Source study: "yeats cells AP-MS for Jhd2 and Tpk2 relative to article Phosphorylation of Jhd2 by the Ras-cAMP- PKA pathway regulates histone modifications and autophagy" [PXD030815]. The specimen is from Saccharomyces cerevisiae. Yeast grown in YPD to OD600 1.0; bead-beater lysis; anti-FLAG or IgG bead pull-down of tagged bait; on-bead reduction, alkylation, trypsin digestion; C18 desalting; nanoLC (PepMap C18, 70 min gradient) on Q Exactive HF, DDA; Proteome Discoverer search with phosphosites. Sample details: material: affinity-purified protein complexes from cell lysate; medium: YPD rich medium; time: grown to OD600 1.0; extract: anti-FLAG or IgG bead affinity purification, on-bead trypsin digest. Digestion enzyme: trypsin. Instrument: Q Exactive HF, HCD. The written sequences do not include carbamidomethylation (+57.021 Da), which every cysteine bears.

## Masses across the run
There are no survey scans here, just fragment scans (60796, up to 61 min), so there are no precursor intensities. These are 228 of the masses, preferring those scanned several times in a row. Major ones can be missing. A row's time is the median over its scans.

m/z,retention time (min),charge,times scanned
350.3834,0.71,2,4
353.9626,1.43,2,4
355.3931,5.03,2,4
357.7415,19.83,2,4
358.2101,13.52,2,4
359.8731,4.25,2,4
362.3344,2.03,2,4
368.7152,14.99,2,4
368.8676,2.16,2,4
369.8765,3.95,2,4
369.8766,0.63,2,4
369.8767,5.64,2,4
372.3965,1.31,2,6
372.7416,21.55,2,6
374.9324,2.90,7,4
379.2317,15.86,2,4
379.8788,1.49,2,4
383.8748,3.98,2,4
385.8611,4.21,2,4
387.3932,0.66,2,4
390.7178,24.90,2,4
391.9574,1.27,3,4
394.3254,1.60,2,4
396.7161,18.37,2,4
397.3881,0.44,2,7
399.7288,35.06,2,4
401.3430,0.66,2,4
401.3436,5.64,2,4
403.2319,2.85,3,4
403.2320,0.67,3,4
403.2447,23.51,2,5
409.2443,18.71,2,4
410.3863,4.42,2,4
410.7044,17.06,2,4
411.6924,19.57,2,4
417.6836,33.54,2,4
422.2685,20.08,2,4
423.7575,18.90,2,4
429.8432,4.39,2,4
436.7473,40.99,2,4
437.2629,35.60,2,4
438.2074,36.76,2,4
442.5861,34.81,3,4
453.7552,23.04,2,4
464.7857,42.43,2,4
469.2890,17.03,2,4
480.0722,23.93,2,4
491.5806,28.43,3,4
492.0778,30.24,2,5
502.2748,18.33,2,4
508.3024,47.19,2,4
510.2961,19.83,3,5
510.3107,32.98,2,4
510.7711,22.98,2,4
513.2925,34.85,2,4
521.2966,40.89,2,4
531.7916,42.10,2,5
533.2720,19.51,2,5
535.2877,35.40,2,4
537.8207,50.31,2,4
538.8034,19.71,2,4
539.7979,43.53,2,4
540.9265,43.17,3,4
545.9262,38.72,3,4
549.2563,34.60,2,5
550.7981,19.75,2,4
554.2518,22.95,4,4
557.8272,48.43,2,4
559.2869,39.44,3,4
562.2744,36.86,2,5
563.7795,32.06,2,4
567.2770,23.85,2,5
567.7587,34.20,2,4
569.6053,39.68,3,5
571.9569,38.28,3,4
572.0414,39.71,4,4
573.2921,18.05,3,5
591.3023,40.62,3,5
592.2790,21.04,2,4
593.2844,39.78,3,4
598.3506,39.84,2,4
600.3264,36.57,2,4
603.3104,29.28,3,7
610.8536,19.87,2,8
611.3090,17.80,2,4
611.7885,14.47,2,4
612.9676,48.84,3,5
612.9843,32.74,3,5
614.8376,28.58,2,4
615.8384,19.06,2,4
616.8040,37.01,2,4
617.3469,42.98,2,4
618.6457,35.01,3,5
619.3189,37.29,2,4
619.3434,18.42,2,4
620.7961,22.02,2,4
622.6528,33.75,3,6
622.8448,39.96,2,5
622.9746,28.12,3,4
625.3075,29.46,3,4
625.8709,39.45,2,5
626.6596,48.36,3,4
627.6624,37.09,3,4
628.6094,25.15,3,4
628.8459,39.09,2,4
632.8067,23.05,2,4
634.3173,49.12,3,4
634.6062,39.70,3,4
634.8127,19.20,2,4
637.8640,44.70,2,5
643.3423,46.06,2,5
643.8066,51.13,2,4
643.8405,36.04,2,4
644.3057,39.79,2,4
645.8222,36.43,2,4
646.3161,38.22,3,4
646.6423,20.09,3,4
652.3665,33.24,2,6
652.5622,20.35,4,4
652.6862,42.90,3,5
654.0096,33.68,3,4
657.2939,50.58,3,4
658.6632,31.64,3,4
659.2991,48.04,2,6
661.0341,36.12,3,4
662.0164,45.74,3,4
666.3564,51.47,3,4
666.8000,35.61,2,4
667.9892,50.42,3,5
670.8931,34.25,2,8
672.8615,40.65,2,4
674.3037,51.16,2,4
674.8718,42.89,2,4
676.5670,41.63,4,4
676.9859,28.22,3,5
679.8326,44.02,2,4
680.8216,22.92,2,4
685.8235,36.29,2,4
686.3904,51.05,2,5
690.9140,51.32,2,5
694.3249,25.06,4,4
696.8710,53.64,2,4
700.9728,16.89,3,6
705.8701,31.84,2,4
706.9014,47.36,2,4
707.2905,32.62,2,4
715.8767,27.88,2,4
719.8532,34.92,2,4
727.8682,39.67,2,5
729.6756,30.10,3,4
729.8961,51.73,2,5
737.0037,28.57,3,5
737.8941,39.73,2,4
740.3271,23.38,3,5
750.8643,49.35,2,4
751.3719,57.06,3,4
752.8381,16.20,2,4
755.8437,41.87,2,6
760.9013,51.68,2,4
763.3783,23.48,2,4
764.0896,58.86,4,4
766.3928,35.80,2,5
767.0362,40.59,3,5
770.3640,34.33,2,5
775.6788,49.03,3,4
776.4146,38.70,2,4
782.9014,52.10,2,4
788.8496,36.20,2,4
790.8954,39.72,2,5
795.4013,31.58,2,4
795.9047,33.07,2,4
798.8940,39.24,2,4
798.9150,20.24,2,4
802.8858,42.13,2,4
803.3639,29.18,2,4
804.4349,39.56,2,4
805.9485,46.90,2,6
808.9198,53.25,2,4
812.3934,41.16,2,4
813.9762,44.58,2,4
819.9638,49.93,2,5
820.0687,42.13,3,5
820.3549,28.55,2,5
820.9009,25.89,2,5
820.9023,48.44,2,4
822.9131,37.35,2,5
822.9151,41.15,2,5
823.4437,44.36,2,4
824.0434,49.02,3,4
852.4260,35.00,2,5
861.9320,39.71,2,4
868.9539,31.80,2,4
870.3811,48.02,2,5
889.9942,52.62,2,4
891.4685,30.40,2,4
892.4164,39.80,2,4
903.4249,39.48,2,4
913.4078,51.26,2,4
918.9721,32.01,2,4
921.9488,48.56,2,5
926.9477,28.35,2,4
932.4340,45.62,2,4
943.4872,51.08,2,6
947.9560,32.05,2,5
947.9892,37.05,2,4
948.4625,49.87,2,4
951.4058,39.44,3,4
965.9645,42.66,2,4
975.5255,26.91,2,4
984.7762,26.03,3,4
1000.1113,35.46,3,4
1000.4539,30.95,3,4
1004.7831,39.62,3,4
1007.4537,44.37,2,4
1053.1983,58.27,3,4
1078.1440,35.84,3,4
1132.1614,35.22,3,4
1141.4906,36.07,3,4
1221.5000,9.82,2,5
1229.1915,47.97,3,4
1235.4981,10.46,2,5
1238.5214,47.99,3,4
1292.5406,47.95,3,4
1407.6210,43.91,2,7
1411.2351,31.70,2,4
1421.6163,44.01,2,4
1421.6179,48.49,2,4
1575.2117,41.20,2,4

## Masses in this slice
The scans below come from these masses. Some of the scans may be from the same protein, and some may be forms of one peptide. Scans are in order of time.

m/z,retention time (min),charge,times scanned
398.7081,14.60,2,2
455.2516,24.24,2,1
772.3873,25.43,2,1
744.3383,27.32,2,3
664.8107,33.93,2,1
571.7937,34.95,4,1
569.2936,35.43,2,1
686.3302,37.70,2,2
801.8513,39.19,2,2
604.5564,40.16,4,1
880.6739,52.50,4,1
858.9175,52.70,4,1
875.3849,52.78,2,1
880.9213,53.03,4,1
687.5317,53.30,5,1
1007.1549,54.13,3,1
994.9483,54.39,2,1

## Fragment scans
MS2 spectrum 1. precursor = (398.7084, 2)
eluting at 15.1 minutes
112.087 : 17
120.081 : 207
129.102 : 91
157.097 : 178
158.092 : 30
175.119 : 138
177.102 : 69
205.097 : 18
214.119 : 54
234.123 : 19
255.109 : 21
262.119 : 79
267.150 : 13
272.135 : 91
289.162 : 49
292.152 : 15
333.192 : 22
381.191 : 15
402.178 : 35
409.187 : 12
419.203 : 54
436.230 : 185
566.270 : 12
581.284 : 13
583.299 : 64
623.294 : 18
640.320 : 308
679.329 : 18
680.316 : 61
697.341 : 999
Putative peptide: VGGFFNR
Confidence: confident
Not ruled out: nothing close
From: Elongation factor 1-gamma 2 (TEF4, P36008) (or a close relative)
Ion assignments: 112.087: imm R-NH3 | 120.081: imm F | 129.102: a2+ | 157.097: b2+ | 158.092: y1-NH3+ | 175.119: y1+ | 177.102: int(GF-CO) | 205.097: int(GF) | 214.119: b3+ | 234.123: int(FN-CO) | 262.119: int(FN) | 272.135: y2-NH3+ | 289.162: y2+ | 292.152: y4++ | 409.187: int(FFN) | 419.203: y3-NH3+ | 436.230: y3+ | 566.270: y4-NH3+ | 583.299: y4+ | 623.294: y5-NH3+ | 640.320: y5+ | 680.316: y6-NH3+ | 697.341: y6+

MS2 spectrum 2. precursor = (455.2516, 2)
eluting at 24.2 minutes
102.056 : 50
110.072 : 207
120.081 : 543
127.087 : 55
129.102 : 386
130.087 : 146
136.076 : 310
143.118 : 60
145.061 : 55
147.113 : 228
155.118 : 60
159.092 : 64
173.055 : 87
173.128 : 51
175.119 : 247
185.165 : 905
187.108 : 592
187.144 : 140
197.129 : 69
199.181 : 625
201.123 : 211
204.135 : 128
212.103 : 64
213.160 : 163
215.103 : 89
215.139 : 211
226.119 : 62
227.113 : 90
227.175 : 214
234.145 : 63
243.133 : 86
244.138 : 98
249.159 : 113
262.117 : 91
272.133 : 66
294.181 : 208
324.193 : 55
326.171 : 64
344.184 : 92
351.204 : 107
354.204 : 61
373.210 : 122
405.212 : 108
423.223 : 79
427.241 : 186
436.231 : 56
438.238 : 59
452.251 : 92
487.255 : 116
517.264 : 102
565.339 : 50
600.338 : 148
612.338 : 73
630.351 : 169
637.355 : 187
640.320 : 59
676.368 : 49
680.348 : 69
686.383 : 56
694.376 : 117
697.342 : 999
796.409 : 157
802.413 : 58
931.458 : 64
Against scan 1, this peptide measures about 113.09 Da heavier. Recurring here: scan 1's y1+, y3+, y5+ and y6+.
Putative peptide: LVGGFFNR
Confidence: confident
Not ruled out: nothing close
From: Elongation factor 1-gamma 2 (TEF4, P36008) (or a close relative)
Ion assignments: 120.081: imm F | 175.119: y1+ | 185.165: a2+ | 213.160: b2+ | 262.117: int(GGF) | 272.133: y2-NH3+ | 436.231: y3+ | 640.320: y5+ | 697.342: y6+ | 796.409: y7+

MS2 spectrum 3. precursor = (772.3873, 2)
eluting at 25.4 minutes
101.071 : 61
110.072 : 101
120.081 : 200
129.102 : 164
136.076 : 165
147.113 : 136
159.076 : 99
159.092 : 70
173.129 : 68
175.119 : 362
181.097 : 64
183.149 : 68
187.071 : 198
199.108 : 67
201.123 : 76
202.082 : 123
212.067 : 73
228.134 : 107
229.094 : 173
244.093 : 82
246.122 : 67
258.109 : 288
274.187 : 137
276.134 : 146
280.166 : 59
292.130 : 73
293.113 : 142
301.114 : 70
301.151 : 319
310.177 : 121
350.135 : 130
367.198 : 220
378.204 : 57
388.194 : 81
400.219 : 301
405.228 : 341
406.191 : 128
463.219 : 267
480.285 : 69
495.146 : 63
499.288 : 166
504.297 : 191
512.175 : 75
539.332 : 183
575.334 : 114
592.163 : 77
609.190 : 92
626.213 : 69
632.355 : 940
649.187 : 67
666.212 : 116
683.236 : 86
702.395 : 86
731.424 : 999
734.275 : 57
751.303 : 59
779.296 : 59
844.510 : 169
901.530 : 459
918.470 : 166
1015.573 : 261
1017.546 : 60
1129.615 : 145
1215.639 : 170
Putative peptide: GENNNNGIVGAVMVR
Confidence: confident
Not ruled out: nothing close
From: Elongation factor 1-gamma 2 (TEF4, P36008) (or a close relative)
Ion assignments: 159.076: a2+ | 175.119: y1+ | 187.071: b2+ | 228.134: int(VGA) | 229.094: int(NN) | 244.093: int(EN) | 274.187: y2+ | 301.114: b3+ | 405.228: y3+ | 504.297: y4+ | 512.175: b5-NH3+ | 575.334: y5+ | 626.213: b6-NH3+ | 632.355: y6+ | 683.236: b7-NH3+ | 731.424: y7+ | 844.510: y8+ | 901.530: y9+ | 1015.573: y10+ | 1129.615: y11+

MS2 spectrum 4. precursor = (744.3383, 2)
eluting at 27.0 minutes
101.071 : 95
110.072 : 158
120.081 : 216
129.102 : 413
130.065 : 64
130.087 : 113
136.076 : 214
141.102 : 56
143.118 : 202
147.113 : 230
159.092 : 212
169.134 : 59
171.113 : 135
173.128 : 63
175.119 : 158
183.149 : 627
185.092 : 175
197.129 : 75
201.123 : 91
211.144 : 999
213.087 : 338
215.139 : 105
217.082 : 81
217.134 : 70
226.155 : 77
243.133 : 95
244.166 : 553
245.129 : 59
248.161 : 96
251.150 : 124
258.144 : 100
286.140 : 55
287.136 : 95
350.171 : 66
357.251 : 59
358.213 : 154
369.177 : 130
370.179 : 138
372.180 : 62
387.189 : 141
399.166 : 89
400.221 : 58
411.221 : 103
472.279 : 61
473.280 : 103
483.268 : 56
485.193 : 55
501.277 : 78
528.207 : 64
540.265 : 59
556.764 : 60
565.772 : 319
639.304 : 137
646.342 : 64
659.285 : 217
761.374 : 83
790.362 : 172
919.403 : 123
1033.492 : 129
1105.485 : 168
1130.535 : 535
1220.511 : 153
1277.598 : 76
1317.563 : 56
Putative peptide: VAPDWESYEYTK
Confidence: confident
Not ruled out: nothing close
From: Elongation factor 1-gamma 2 (TEF4, P36008)
Ion assignments: 129.102: y1-H2O+ | 130.087: y1-NH3+ | 136.076: imm Y | 143.118: a2+ | 147.113: y1+ | 159.092: imm W | 171.113: b2+ | 248.161: y2+ | 399.166: int(PDW) | 411.221: y3+ | 528.207: int(PDWE) | 540.265: y4+ | 659.285: y10++ | 790.362: y6+ | 919.403: y7+ | 1105.485: y8+ | 1220.511: y9+ | 1317.563: y10+

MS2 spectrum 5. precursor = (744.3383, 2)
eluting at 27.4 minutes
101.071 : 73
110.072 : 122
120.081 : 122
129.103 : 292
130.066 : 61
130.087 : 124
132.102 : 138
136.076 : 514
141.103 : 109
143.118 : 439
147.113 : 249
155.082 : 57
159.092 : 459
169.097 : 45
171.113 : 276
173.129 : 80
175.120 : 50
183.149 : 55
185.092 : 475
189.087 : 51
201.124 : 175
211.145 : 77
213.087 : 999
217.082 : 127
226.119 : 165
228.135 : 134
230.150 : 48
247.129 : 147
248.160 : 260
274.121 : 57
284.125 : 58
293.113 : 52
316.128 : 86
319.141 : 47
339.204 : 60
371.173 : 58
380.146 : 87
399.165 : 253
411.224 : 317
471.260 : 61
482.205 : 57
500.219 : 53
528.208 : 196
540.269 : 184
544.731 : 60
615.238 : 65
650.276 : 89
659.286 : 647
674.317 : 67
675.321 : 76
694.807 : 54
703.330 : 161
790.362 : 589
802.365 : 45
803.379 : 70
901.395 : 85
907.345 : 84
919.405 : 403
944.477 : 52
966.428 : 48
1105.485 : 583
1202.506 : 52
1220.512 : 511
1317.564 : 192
Same precursor as scan 4 and at about the same time. Shared peaks include scan 4's y3+, y4+, y6+, y7+, y8+, y9+, y10+ and y10++.
Putative peptide: VAPDWESYEYTK
Confidence: confident
Not ruled out: nothing close
From: Elongation factor 1-gamma 2 (TEF4, P36008)
Ion assignments: 129.103: y1-H2O+ | 130.087: y1-NH3+ | 136.076: imm Y | 141.103: int(AP-CO) | 143.118: a2+ | 147.113: y1+ | 159.092: imm W | 169.097: int(AP) | 171.113: b2+ | 185.092: int(PD-CO) | 189.087: int(ES-CO) | 213.087: int(PD) | 217.082: int(ES) | 230.150: y2-H2O+ | 248.160: y2+ | 284.125: int(APD) | 293.113: int(YE) | 316.128: int(WE) | 380.146: int(ESY) | 399.165: int(PDW) | 411.224: y3+ | 528.208: int(PDWE) | 540.269: y4+ | 544.731: y8-NH3++ | 615.238: int(PDWES) | 650.276: y10-H2O++ | 659.286: y10++ | 694.807: y11++ | 703.330: y5+ | 790.362: y6+ | 901.395: y7-H2O+ | 919.405: y7+ | 1105.485: y8+ | 1202.506: y9-H2O+ | 1220.512: y9+ | 1317.564: y10+

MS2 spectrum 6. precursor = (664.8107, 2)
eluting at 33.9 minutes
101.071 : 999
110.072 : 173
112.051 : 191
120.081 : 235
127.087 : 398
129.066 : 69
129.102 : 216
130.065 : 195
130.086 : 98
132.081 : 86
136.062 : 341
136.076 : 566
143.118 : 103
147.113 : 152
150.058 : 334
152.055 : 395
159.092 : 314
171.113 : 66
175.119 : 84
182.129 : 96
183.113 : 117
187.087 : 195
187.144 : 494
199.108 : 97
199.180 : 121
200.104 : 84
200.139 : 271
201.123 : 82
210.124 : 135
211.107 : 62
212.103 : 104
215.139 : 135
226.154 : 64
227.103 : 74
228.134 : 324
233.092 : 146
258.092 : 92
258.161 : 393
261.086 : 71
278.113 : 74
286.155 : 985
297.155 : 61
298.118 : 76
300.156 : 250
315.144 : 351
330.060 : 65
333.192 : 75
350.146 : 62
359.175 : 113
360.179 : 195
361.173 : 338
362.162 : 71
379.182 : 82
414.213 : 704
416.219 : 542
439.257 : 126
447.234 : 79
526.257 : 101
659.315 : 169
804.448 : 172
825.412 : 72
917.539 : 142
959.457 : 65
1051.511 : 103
Putative peptide: YNPEEYSIWK
Confidence: doubtful
Not ruled out: YNPEEYSLWK [doubtful]
Mass alone cannot separate the I and L versions.
From: Elongation factor 1-gamma 2 (TEF4, P36008) (or a close relative), if the peptide is right
Ion assignments for the leading candidate: 129.102: y1-H2O+ | 130.086: y1-NH3+ | 136.076: imm Y | 147.113: y1+ | 159.092: imm W | 261.086: b2-NH3+ | 278.113: b2+ | 333.192: y2+ | 526.257: y8++ | 825.412: y6+ | 1051.511: y8+

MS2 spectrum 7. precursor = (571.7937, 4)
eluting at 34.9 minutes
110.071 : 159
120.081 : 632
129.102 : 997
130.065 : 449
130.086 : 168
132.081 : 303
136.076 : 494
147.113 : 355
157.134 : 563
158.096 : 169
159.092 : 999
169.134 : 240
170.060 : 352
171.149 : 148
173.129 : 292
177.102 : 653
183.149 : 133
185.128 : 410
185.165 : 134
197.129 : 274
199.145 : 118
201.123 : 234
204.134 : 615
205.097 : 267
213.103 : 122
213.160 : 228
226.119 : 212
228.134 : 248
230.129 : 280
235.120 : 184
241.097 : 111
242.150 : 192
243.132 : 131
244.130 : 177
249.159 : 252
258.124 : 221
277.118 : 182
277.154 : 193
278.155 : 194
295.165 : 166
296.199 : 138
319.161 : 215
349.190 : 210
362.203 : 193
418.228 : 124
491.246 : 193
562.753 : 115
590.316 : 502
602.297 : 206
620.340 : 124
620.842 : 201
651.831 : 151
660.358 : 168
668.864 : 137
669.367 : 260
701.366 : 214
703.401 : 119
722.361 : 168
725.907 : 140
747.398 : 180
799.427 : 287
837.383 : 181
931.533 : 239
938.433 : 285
Putative peptide: WAWDKPVVVNGEDKEIVDGK
Confidence: confident
Not ruled out: nothing close
From: Elongation factor 1-gamma 2 (TEF4, P36008)
Ion assignments: 129.102: y1-H2O+ | 130.086: y1-NH3+ | 147.113: y1+ | 159.092: imm W | 204.134: y2+ | 230.129: a2+ | 258.124: b2+ | 296.199: int(PVV) | 319.161: y3+ | 418.228: y4+ | 602.297: y11++ | 651.831: y12++ | 660.358: y6+ | 701.366: y13++ | 799.427: y15++

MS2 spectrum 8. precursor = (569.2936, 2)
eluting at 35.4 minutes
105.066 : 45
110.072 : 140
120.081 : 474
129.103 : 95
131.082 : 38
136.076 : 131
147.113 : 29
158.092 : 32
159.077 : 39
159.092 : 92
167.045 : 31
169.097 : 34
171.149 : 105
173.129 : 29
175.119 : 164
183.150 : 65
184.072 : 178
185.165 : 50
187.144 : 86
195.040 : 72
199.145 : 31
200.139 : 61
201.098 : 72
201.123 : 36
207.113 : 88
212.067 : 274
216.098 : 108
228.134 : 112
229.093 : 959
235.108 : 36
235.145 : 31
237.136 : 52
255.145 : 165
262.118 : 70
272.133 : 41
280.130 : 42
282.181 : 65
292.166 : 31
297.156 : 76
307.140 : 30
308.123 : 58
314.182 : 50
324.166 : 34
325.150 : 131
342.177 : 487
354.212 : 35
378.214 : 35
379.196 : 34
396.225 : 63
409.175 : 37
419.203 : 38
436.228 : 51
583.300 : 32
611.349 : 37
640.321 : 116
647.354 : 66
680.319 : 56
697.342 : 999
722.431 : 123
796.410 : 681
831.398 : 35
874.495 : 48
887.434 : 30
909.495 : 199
Relative to scan 2, this peptide measures about 228.08 Da heavier. The peaks in common include scan 2's y1+, y3+, y5+, y6+ and y7+.
Putative peptide: NNLVGGFFNR
Confidence: confident
Not ruled out: nothing close
From: Elongation factor 1-gamma 2 (TEF4, P36008) (or a close relative)
Ion assignments: 120.081: imm F | 158.092: y1-NH3+ | 175.119: y1+ | 200.139: int(NL-CO) | 201.098: a2+ | 212.067: b2-NH3+ | 228.134: int(NL) | 229.093: b2+ | 262.118: int(FN) | 272.133: y2-NH3+ | 314.182: a3+ | 324.166: b3-H2O+ | 325.150: b3-NH3+ | 342.177: b3+ | 419.203: y3-NH3+ | 436.228: y3+ | 583.300: y4+ | 640.321: y5+ | 680.319: y6-NH3+ | 697.342: y6+ | 796.410: y7+ | 909.495: y8+

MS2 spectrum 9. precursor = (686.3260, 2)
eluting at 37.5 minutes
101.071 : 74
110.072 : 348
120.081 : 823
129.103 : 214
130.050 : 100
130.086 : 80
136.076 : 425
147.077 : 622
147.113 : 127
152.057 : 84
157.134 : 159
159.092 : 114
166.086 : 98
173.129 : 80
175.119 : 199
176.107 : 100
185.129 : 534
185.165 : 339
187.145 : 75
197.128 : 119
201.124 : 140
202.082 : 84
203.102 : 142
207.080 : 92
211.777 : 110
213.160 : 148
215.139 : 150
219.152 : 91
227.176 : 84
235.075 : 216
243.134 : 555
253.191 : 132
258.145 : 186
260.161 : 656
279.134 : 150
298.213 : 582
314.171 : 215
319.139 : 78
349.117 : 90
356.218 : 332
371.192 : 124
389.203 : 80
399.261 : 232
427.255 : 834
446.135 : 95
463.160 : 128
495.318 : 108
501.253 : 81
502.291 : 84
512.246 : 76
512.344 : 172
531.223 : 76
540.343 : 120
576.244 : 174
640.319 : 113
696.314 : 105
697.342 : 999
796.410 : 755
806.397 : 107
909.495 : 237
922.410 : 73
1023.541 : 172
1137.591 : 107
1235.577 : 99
Relative to scan 8, this peptide measures about 234.06 Da heavier. Recurring here: scan 8's y1+, y5+, y6+, y7+ and y8+. Moved by the same mass: scan 8's b2+ to 463.160 (b4+ here), b3+ to 576.244 (b5+ here).
Putative peptide: M(ox)SNNLVGGFFNR
Confidence: confident
Not ruled out: nothing close
From: Elongation factor 1-gamma 2 (TEF4, P36008) (or a close relative)
Ion assignments: 120.081: imm F | 175.119: y1+ | 207.080: a2+ | 235.075: b2+ | 349.117: b3+ | 446.135: b4-NH3+ | 463.160: b4+ | 512.246: b5-CH4SO+ | 576.244: b5+ | 640.319: y5+ | 697.342: y6+ | 796.410: y7+ | 909.495: y8+ | 1023.541: y9+ | 1137.591: y10+

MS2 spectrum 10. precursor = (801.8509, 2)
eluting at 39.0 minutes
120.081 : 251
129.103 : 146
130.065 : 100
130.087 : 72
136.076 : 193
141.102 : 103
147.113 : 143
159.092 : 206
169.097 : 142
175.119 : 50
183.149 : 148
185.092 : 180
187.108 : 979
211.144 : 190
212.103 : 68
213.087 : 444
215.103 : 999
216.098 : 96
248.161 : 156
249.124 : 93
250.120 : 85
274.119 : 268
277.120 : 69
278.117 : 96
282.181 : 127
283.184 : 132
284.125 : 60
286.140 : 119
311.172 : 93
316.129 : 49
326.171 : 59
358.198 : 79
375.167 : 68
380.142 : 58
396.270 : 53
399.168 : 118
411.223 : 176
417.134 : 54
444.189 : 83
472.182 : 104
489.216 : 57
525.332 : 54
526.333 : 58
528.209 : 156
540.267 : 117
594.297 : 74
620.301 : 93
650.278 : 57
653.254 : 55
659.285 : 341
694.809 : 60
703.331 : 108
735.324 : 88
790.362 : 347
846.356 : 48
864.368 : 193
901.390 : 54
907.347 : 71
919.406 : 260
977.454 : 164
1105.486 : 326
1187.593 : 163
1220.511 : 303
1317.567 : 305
Relative to scan 4, the neutral mass is about 115.03 Da heavier. Shared peaks include scan 4's y3+, y4+, y6+, y7+, y8+, y9+, y10+ and y10++. Moved by the same mass: that scan's b2+ to 286.140 (b3+ here).
Putative peptide: DVAPDWESYEYTK
Confidence: confident
Not ruled out: nothing close
From: Elongation factor 1-gamma 2 (TEF4, P36008)
Ion assignments: 129.103: y1-H2O+ | 130.087: y1-NH3+ | 136.076: imm Y | 141.102: int(AP-CO) | 147.113: y1+ | 159.092: imm W | 169.097: int(AP) | 185.092: int(PD-CO) | 187.108: a2+ | 213.087: int(PD) | 215.103: b2+ | 248.161: y2+ | 284.125: int(APD) | 286.140: b3+ | 316.129: int(WE) | 399.168: int(PDW) | 411.223: y3+ | 528.209: int(PDWE) | 540.267: y4+ | 650.278: y10-H2O++ | 659.285: y10++ | 694.809: y11++ | 703.331: y5+ | 790.362: y6+ | 901.390: y7-H2O+ | 919.406: y7+ | 1105.486: y8+ | 1220.511: y9+ | 1317.567: y10+

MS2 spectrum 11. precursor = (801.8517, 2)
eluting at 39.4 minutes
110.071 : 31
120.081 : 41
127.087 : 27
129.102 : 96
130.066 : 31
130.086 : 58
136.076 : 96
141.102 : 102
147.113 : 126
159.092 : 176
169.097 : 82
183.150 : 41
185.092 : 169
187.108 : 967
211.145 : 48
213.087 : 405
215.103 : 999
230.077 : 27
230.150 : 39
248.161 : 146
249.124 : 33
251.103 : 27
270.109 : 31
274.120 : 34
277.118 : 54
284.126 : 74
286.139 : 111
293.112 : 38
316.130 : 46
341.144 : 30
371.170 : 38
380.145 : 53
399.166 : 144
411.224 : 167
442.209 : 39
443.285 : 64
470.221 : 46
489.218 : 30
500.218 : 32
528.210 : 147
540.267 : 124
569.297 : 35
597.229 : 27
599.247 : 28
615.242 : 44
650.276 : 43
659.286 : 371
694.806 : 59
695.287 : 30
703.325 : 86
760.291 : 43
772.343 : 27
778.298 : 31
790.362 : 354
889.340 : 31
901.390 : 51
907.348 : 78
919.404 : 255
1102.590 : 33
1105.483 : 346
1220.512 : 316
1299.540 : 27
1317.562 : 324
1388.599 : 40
The same precursor as scan 10 and at about the same time. Recurring here: scan 10's y5+, y6+, y7+, y8+, y9+, y10+, y10++ and y11++.
Putative peptide: DVAPDWESYEYTK
Confidence: confident
Not ruled out: nothing close
From: Elongation factor 1-gamma 2 (TEF4, P36008)
Ion assignments: 129.102: y1-H2O+ | 130.086: y1-NH3+ | 136.076: imm Y | 141.102: int(AP-CO) | 147.113: y1+ | 159.092: imm W | 169.097: int(AP) | 185.092: int(PD-CO) | 187.108: a2+ | 213.087: int(PD) | 215.103: b2+ | 230.150: y2-H2O+ | 248.161: y2+ | 251.103: int(SY) | 284.126: int(APD) | 286.139: b3+ | 293.112: int(YE) | 316.130: int(WE) | 380.145: int(ESY) | 399.166: int(PDW) | 411.224: y3+ | 528.210: int(PDWE) | 540.267: y4+ | 615.242: int(PDWES) | 650.276: y10-H2O++ | 659.286: y10++ | 694.806: y11++ | 703.325: y5+ | 790.362: y6+ | 901.390: y7-H2O+ | 919.404: y7+ | 1105.483: y8+ | 1220.512: y9+ | 1317.562: y10+ | 1388.599: y11+

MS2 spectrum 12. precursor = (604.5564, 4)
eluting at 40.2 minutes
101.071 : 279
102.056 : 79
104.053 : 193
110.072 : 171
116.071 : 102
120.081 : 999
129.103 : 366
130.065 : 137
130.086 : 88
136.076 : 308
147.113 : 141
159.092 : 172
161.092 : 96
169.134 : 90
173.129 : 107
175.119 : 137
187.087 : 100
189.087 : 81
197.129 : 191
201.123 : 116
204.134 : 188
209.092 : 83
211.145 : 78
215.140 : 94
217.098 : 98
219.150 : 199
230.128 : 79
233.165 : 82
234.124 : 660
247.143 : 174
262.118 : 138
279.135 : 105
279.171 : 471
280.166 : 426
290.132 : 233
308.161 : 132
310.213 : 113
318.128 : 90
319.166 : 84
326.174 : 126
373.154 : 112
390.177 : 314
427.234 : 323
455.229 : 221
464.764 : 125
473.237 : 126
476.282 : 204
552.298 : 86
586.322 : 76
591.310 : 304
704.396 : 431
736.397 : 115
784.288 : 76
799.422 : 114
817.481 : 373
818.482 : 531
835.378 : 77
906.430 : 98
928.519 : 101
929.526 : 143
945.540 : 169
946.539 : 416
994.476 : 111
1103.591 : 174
Compared with scan 7, this peptide measures about 131.05 Da heavier. The peaks in common include that scan's y1+, y2+ and y15++.
Putative peptide: MWAWDKPVVVNGEDKEIVDGK
Confidence: fairly confident
Not ruled out: nothing close
From: Elongation factor 1-gamma 2 (TEF4, P36008)
Ion assignments: 102.056: imm E | 104.053: imm M | 129.103: y1-H2O+ | 130.086: y1-NH3+ | 147.113: y1+ | 159.092: imm W | 204.134: y2+ | 290.132: a2+ | 318.128: b2+ | 799.422: y15++

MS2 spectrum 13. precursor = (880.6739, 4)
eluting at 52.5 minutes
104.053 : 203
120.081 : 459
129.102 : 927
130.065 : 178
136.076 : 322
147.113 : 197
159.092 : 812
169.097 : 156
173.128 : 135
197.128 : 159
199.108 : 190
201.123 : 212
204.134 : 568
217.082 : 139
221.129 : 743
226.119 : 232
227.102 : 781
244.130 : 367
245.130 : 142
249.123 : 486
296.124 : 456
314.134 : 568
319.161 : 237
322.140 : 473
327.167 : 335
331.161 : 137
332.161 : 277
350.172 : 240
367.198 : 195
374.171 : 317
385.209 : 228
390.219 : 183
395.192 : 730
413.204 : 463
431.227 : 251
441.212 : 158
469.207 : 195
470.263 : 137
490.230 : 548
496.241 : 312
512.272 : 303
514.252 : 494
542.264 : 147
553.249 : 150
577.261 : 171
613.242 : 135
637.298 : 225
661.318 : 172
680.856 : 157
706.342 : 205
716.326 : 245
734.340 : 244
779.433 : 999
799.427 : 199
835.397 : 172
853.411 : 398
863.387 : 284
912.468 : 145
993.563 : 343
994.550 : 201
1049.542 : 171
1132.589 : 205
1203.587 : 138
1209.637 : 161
Compared with scan 12, this peptide measures about 1104.47 Da heavier. Shared peaks include scan 12's y1+, y2+ and y15++.
Putative peptide: EEDKEFVNNMWAWDKPVVVNGEDKEIVDGK
Confidence: tentative
Not ruled out: nothing close
From: Elongation factor 1-gamma 2 (TEF4, P36008), if the peptide is right
Ion assignments: 104.053: imm M | 120.081: imm F | 129.102: y1-H2O+ | 147.113: y1+ | 159.092: imm W | 204.134: y2+ | 319.161: y3+ | 553.249: b9++ | 613.242: b5-H2O+ | 799.427: y15++ | 912.468: y17-NH3++ | 1049.542: y19++ | 1203.587: y11+
Probable second peptide in the scan: TFTVTEKPEVIDASELTPAVTTYK [z=3] - 249.123: b2+ | 350.172: b3+ | 512.272: y4+ | 779.433: y7+ | 993.563: y9+ | 1132.589: b10+ | 1209.637: y11+

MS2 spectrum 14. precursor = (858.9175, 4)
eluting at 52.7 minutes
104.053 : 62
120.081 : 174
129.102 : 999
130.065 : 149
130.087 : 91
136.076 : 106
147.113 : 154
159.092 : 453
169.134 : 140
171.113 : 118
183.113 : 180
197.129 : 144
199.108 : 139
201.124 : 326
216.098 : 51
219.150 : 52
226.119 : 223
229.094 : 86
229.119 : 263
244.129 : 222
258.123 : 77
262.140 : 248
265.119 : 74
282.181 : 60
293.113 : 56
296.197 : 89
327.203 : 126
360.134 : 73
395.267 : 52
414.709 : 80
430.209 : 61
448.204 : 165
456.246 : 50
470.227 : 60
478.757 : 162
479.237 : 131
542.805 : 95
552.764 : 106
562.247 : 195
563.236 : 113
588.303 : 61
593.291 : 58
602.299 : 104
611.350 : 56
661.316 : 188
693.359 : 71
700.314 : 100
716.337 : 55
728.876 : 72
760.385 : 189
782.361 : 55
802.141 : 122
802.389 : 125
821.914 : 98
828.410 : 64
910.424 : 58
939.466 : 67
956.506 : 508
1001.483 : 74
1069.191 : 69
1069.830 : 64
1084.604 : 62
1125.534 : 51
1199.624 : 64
Putative peptide: LDPTKEEDKEFVNNMWAWDKPVVVNGEDK
Confidence: confident
Not ruled out: nothing close
From: Elongation factor 1-gamma 2 (TEF4, P36008)
Ion assignments: 104.053: imm M | 120.081: imm F | 129.102: y1-H2O+ | 130.087: y1-NH3+ | 147.113: y1+ | 159.092: imm W | 169.134: int(PV-CO) | 171.113: int(PT-CO) | 197.129: int(PV) | 199.108: int(PT) | 201.124: a2+ | 229.094: int(NN) | 229.119: b2+ | 244.129: y2-H2O+ | 258.123: int(WA) | 262.140: y2+ | 296.197: int(PVV) | 327.203: int(PTK) | 360.134: int(NNM) | 395.267: int(PVVV) | 430.209: int(WDK) | 448.204: y4+ | 456.246: int(PTKE) | 478.757: y9++ | 542.805: y10++ | 562.247: y5+ | 593.291: b10++ | 661.316: y6+ | 693.359: y12++ | 700.314: int(PTKEED) | 728.876: y13++ | 760.385: y7+ | 821.914: y14++ | 910.424: b8-H2O+ | 956.506: y9+ | 1001.483: y17++ | 1084.604: y10+ | 1199.624: y11+

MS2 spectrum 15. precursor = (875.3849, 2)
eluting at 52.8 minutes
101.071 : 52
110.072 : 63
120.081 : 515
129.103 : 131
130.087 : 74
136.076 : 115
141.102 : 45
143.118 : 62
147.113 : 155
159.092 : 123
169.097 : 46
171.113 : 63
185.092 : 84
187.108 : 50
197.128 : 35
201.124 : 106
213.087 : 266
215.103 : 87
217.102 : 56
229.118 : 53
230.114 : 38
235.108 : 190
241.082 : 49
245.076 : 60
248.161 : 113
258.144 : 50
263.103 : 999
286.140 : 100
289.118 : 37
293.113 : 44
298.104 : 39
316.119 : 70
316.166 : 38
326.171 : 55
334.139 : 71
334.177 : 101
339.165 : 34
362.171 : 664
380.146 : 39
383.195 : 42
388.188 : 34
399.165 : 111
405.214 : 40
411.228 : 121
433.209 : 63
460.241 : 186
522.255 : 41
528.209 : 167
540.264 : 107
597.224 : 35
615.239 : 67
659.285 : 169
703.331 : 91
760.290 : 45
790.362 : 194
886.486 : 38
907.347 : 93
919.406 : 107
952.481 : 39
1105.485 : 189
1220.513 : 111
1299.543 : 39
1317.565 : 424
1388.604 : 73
Relative to scan 11, this peptide measures about 147.07 Da heavier. The peaks in common include scan 11's y5+, y6+, y7+, y8+, y9+, y10+, y10++ and y11+. Shifted by that mass: that scan's b2+ to 362.171 (b3+ here), b3+ to 433.209 (b4+ here).
Putative peptide: FDVAPDWESYEYTK
Confidence: confident
Not ruled out: nothing close
From: Elongation factor 1-gamma 2 (TEF4, P36008)
Ion assignments: 120.081: imm F | 129.103: y1-H2O+ | 130.087: y1-NH3+ | 136.076: imm Y | 141.102: int(AP-CO) | 143.118: int(VA-CO) | 147.113: y1+ | 159.092: imm W | 169.097: int(AP) | 171.113: int(VA) | 185.092: int(PD-CO) | 187.108: int(DV-CO) | 213.087: int(PD) | 215.103: int(DV) | 235.108: a2+ | 248.161: y2+ | 263.103: b2+ | 286.140: int(DVA) | 293.113: int(YE) | 334.177: a3+ | 362.171: b3+ | 380.146: int(ESY) | 383.195: int(DVAP) | 399.165: int(PDW) | 405.214: a4+ | 411.228: y3+ | 433.209: b4+ | 522.255: y4-H2O+ | 528.209: int(PDWE) | 540.264: y4+ | 615.239: int(PDWES) | 659.285: y10++ | 703.331: y5+ | 790.362: y6+ | 919.406: y7+ | 1105.485: y8+ | 1220.513: y9+ | 1299.543: y10-H2O+ | 1317.565: y10+ | 1388.604: y11+

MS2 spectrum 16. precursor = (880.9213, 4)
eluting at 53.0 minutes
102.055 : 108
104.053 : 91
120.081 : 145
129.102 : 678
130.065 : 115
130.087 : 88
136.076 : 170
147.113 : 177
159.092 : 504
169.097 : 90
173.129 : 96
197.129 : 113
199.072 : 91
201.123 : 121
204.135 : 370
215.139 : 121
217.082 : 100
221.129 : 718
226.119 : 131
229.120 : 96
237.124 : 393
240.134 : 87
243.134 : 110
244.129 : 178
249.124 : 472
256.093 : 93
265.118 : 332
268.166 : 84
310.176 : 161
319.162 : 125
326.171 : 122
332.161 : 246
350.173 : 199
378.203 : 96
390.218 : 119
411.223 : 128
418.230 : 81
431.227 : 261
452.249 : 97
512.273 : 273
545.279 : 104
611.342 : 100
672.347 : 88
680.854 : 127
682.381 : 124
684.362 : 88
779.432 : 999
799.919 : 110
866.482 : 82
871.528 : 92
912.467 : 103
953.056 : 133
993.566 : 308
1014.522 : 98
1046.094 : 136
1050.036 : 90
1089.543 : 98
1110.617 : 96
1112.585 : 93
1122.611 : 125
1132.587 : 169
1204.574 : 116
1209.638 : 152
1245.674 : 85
Compared with scan 7, the neutral mass is about 1236.51 Da heavier. Recurring here: that scan's y1+, y2+, y3+ and y4+.
Putative peptide: EEDKEFVNNMWAWDKPVVVN(deam)GEDKEIVDGK
Confidence: fairly confident
Not ruled out: nothing close
From: Elongation factor 1-gamma 2 (TEF4, P36008)
Ion assignments: 102.055: a1+ | 104.053: imm M | 120.081: imm F | 129.102: y1-H2O+ | 130.087: y1-NH3+ | 147.113: y1+ | 159.092: imm W | 204.135: y2+ | 319.162: y3+ | 418.230: y4+ | 452.249: y8++ | 545.279: y10++ | 799.919: y15++ | 912.467: y17-H2O++ | 1014.522: y18++ | 1050.036: y19++ | 1089.543: y10+ | 1204.574: y11+

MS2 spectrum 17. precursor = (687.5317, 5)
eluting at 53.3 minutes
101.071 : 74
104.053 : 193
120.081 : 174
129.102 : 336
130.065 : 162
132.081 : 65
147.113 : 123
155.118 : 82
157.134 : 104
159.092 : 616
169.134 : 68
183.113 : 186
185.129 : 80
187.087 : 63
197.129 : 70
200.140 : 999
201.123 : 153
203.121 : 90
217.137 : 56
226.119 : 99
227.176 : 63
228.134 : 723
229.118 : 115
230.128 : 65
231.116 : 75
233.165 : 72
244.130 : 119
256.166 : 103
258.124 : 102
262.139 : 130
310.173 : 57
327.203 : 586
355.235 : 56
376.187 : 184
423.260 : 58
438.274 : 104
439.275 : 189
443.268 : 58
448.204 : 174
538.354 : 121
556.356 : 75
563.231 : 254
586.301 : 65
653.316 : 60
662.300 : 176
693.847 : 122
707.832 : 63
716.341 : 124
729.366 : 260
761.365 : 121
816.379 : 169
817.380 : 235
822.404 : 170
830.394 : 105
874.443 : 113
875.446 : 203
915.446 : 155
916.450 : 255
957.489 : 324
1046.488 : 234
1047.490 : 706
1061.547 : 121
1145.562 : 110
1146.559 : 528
Against scan 14, this peptide measures about 0.98 Da heavier. Recurring here: scan 14's b2+, y1+, y2+ and y4+. Moved by the same mass, divided by the ion's charge: that scan's y5+ to 563.231, y6+ to 662.300, y7+ to 761.365, y9+ to 957.489, y12++ to 693.847.
Putative peptide: LDPTKEEDKEFVNNMWAWDKPVVVN(deam)GEDK
Confidence: fairly confident
Not ruled out: nothing close
From: Elongation factor 1-gamma 2 (TEF4, P36008)
Ion assignments: 104.053: imm M | 120.081: imm F | 129.102: y1-H2O+ | 147.113: y1+ | 159.092: imm W | 187.087: y3-H2O++ | 201.123: a2+ | 229.118: b2+ | 244.130: y2-H2O+ | 262.139: y2+ | 327.203: int(PTK) | 376.187: int(EFV) | 448.204: y4+ | 563.231: y5+ | 662.300: y6+ | 693.847: y12++ | 707.832: b12-NH3++ | 729.366: y13++ | 761.365: y7+ | 822.404: y14++ | 830.394: b14++ | 957.489: y9+

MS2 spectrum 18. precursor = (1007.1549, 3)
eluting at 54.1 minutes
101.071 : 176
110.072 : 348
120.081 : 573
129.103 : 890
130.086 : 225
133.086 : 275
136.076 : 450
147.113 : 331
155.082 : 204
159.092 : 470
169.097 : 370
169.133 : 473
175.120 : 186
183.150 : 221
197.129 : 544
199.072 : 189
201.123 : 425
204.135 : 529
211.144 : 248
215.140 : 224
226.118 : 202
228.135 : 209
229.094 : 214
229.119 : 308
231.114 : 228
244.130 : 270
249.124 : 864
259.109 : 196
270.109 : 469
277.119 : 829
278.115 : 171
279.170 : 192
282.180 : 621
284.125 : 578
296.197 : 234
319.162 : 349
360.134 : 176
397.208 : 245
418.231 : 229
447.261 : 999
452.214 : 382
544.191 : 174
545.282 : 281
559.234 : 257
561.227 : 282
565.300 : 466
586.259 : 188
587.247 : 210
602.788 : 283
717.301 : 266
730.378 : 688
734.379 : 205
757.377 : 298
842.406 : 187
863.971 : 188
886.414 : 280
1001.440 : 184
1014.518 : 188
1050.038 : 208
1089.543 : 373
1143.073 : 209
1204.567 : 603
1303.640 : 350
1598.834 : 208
Compared with scan 16, the neutral mass is about 501.21 Da lighter. The peaks in common include that scan's y1+, y2+, y3+, y4+, y10+, y11+, y18++ and y19++.
Putative peptide: EFVNNMWAWDKPVVVN(deam)GEDKEIVDGK
Confidence: confident
Not ruled out: nothing close
From: Elongation factor 1-gamma 2 (TEF4, P36008)
Ion assignments: 120.081: imm F | 129.103: y1-H2O+ | 130.086: y1-NH3+ | 147.113: y1+ | 159.092: imm W | 204.135: y2+ | 249.124: a2+ | 259.109: b2-H2O+ | 277.119: b2+ | 296.197: int(PVV) | 319.162: y3+ | 360.134: int(NNM) | 418.231: y4+ | 559.234: int(WAWD) | 586.259: b5-H2O+ | 587.247: b5-NH3+ | 602.788: y11++ | 717.301: b6-H2O+ | 863.971: y16++ | 1014.518: y18++ | 1050.038: y19++ | 1089.543: y10+ | 1143.073: y20++ | 1204.567: y11+ | 1303.640: y12+ | 1598.834: y15+

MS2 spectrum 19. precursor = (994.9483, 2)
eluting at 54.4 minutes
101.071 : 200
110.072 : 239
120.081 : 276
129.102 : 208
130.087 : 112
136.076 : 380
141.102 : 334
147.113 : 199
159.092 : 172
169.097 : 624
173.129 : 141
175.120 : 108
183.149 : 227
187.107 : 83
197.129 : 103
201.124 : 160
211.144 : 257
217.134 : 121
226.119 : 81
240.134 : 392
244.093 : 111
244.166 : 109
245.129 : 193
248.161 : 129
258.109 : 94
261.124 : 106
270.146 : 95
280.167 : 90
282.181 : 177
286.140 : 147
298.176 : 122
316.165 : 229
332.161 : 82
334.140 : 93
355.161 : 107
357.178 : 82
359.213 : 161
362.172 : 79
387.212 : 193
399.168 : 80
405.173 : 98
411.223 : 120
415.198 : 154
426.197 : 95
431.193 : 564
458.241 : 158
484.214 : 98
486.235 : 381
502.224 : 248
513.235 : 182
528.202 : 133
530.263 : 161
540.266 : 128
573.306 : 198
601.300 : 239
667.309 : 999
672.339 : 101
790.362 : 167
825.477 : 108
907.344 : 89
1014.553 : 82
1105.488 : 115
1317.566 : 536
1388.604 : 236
Relative to scan 15, this peptide measures about 239.13 Da heavier. Recurring here: scan 15's y1+, y2+, y3+, y4+, y6+, y8+, y10+ and y11+. Shifted by that mass: that scan's b3+ to 601.300 (b6+ here), b4+ to 672.339 (b7+ here).
Putative peptide: APAFDVAPDWESYEYTK
Confidence: confident
Not ruled out: nothing close
From: Elongation factor 1-gamma 2 (TEF4, P36008)
Ion assignments: 120.081: imm F | 129.102: y1-H2O+ | 130.087: y1-NH3+ | 136.076: imm Y | 141.102: a2+ | 147.113: y1+ | 159.092: imm W | 169.097: b2+ | 240.134: b3+ | 248.161: y2+ | 286.140: int(DVA) | 316.165: int(PAF) | 334.140: int(AFD) | 362.172: int(FDV) | 399.168: int(PDW) | 411.223: y3+ | 431.193: int(PAFD) | 484.214: b5-H2O+ | 530.263: int(PAFDV) | 540.266: y4+ | 573.306: a6+ | 601.300: b6+ | 672.339: b7+ | 790.362: y6+ | 1105.488: y8+ | 1317.566: y10+ | 1388.604: y11+

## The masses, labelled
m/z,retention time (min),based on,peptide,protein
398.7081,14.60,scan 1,VGGFFNR,TEF4 (or a close relative)
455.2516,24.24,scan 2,LVGGFFNR,TEF4 (or a close relative)
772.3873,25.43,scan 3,GENNNNGIVGAVMVR,TEF4 (or a close relative)
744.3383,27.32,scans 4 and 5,VAPDWESYEYTK,TEF4
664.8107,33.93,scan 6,YNPEEYSIWK (only a guess),"TEF4 (or a close relative), if the peptide is right"
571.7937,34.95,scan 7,WAWDKPVVVNGEDKEIVDGK,TEF4
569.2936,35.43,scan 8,NNLVGGFFNR,TEF4 (or a close relative)
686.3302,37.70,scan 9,M(ox)SNNLVGGFFNR,TEF4 (or a close relative)
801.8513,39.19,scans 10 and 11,DVAPDWESYEYTK,TEF4
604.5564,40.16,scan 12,MWAWDKPVVVNGEDKEIVDGK,TEF4
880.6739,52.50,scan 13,EEDKEFVNNMWAWDKPVVVNGEDKEIVDGK (uncertain),"TEF4, if the peptide is right"
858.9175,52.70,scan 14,LDPTKEEDKEFVNNMWAWDKPVVVNGEDK,TEF4
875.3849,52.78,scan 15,FDVAPDWESYEYTK,TEF4
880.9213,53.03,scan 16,EEDKEFVNNMWAWDKPVVVN(deam)GEDKEIVDGK,TEF4
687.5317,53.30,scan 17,LDPTKEEDKEFVNNMWAWDKPVVVN(deam)GEDK,TEF4
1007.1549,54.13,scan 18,EFVNNMWAWDKPVVVN(deam)GEDKEIVDGK,TEF4
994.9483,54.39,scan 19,APAFDVAPDWESYEYTK,TEF4

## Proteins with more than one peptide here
- Scans 1, 2, 3, 4, 5, 7, 8, 9, 10, 11, 12, 14, 15, 16, 17, 18 and 19: 14 peptides of Elongation factor 1-gamma 2 (TEF4, P36008). These scans cover residues 312-323, 339-353 and 358-409 of its 412 residues. 5 of the peptides could also come from a close relative. Scans 6 and 13 may belong here too.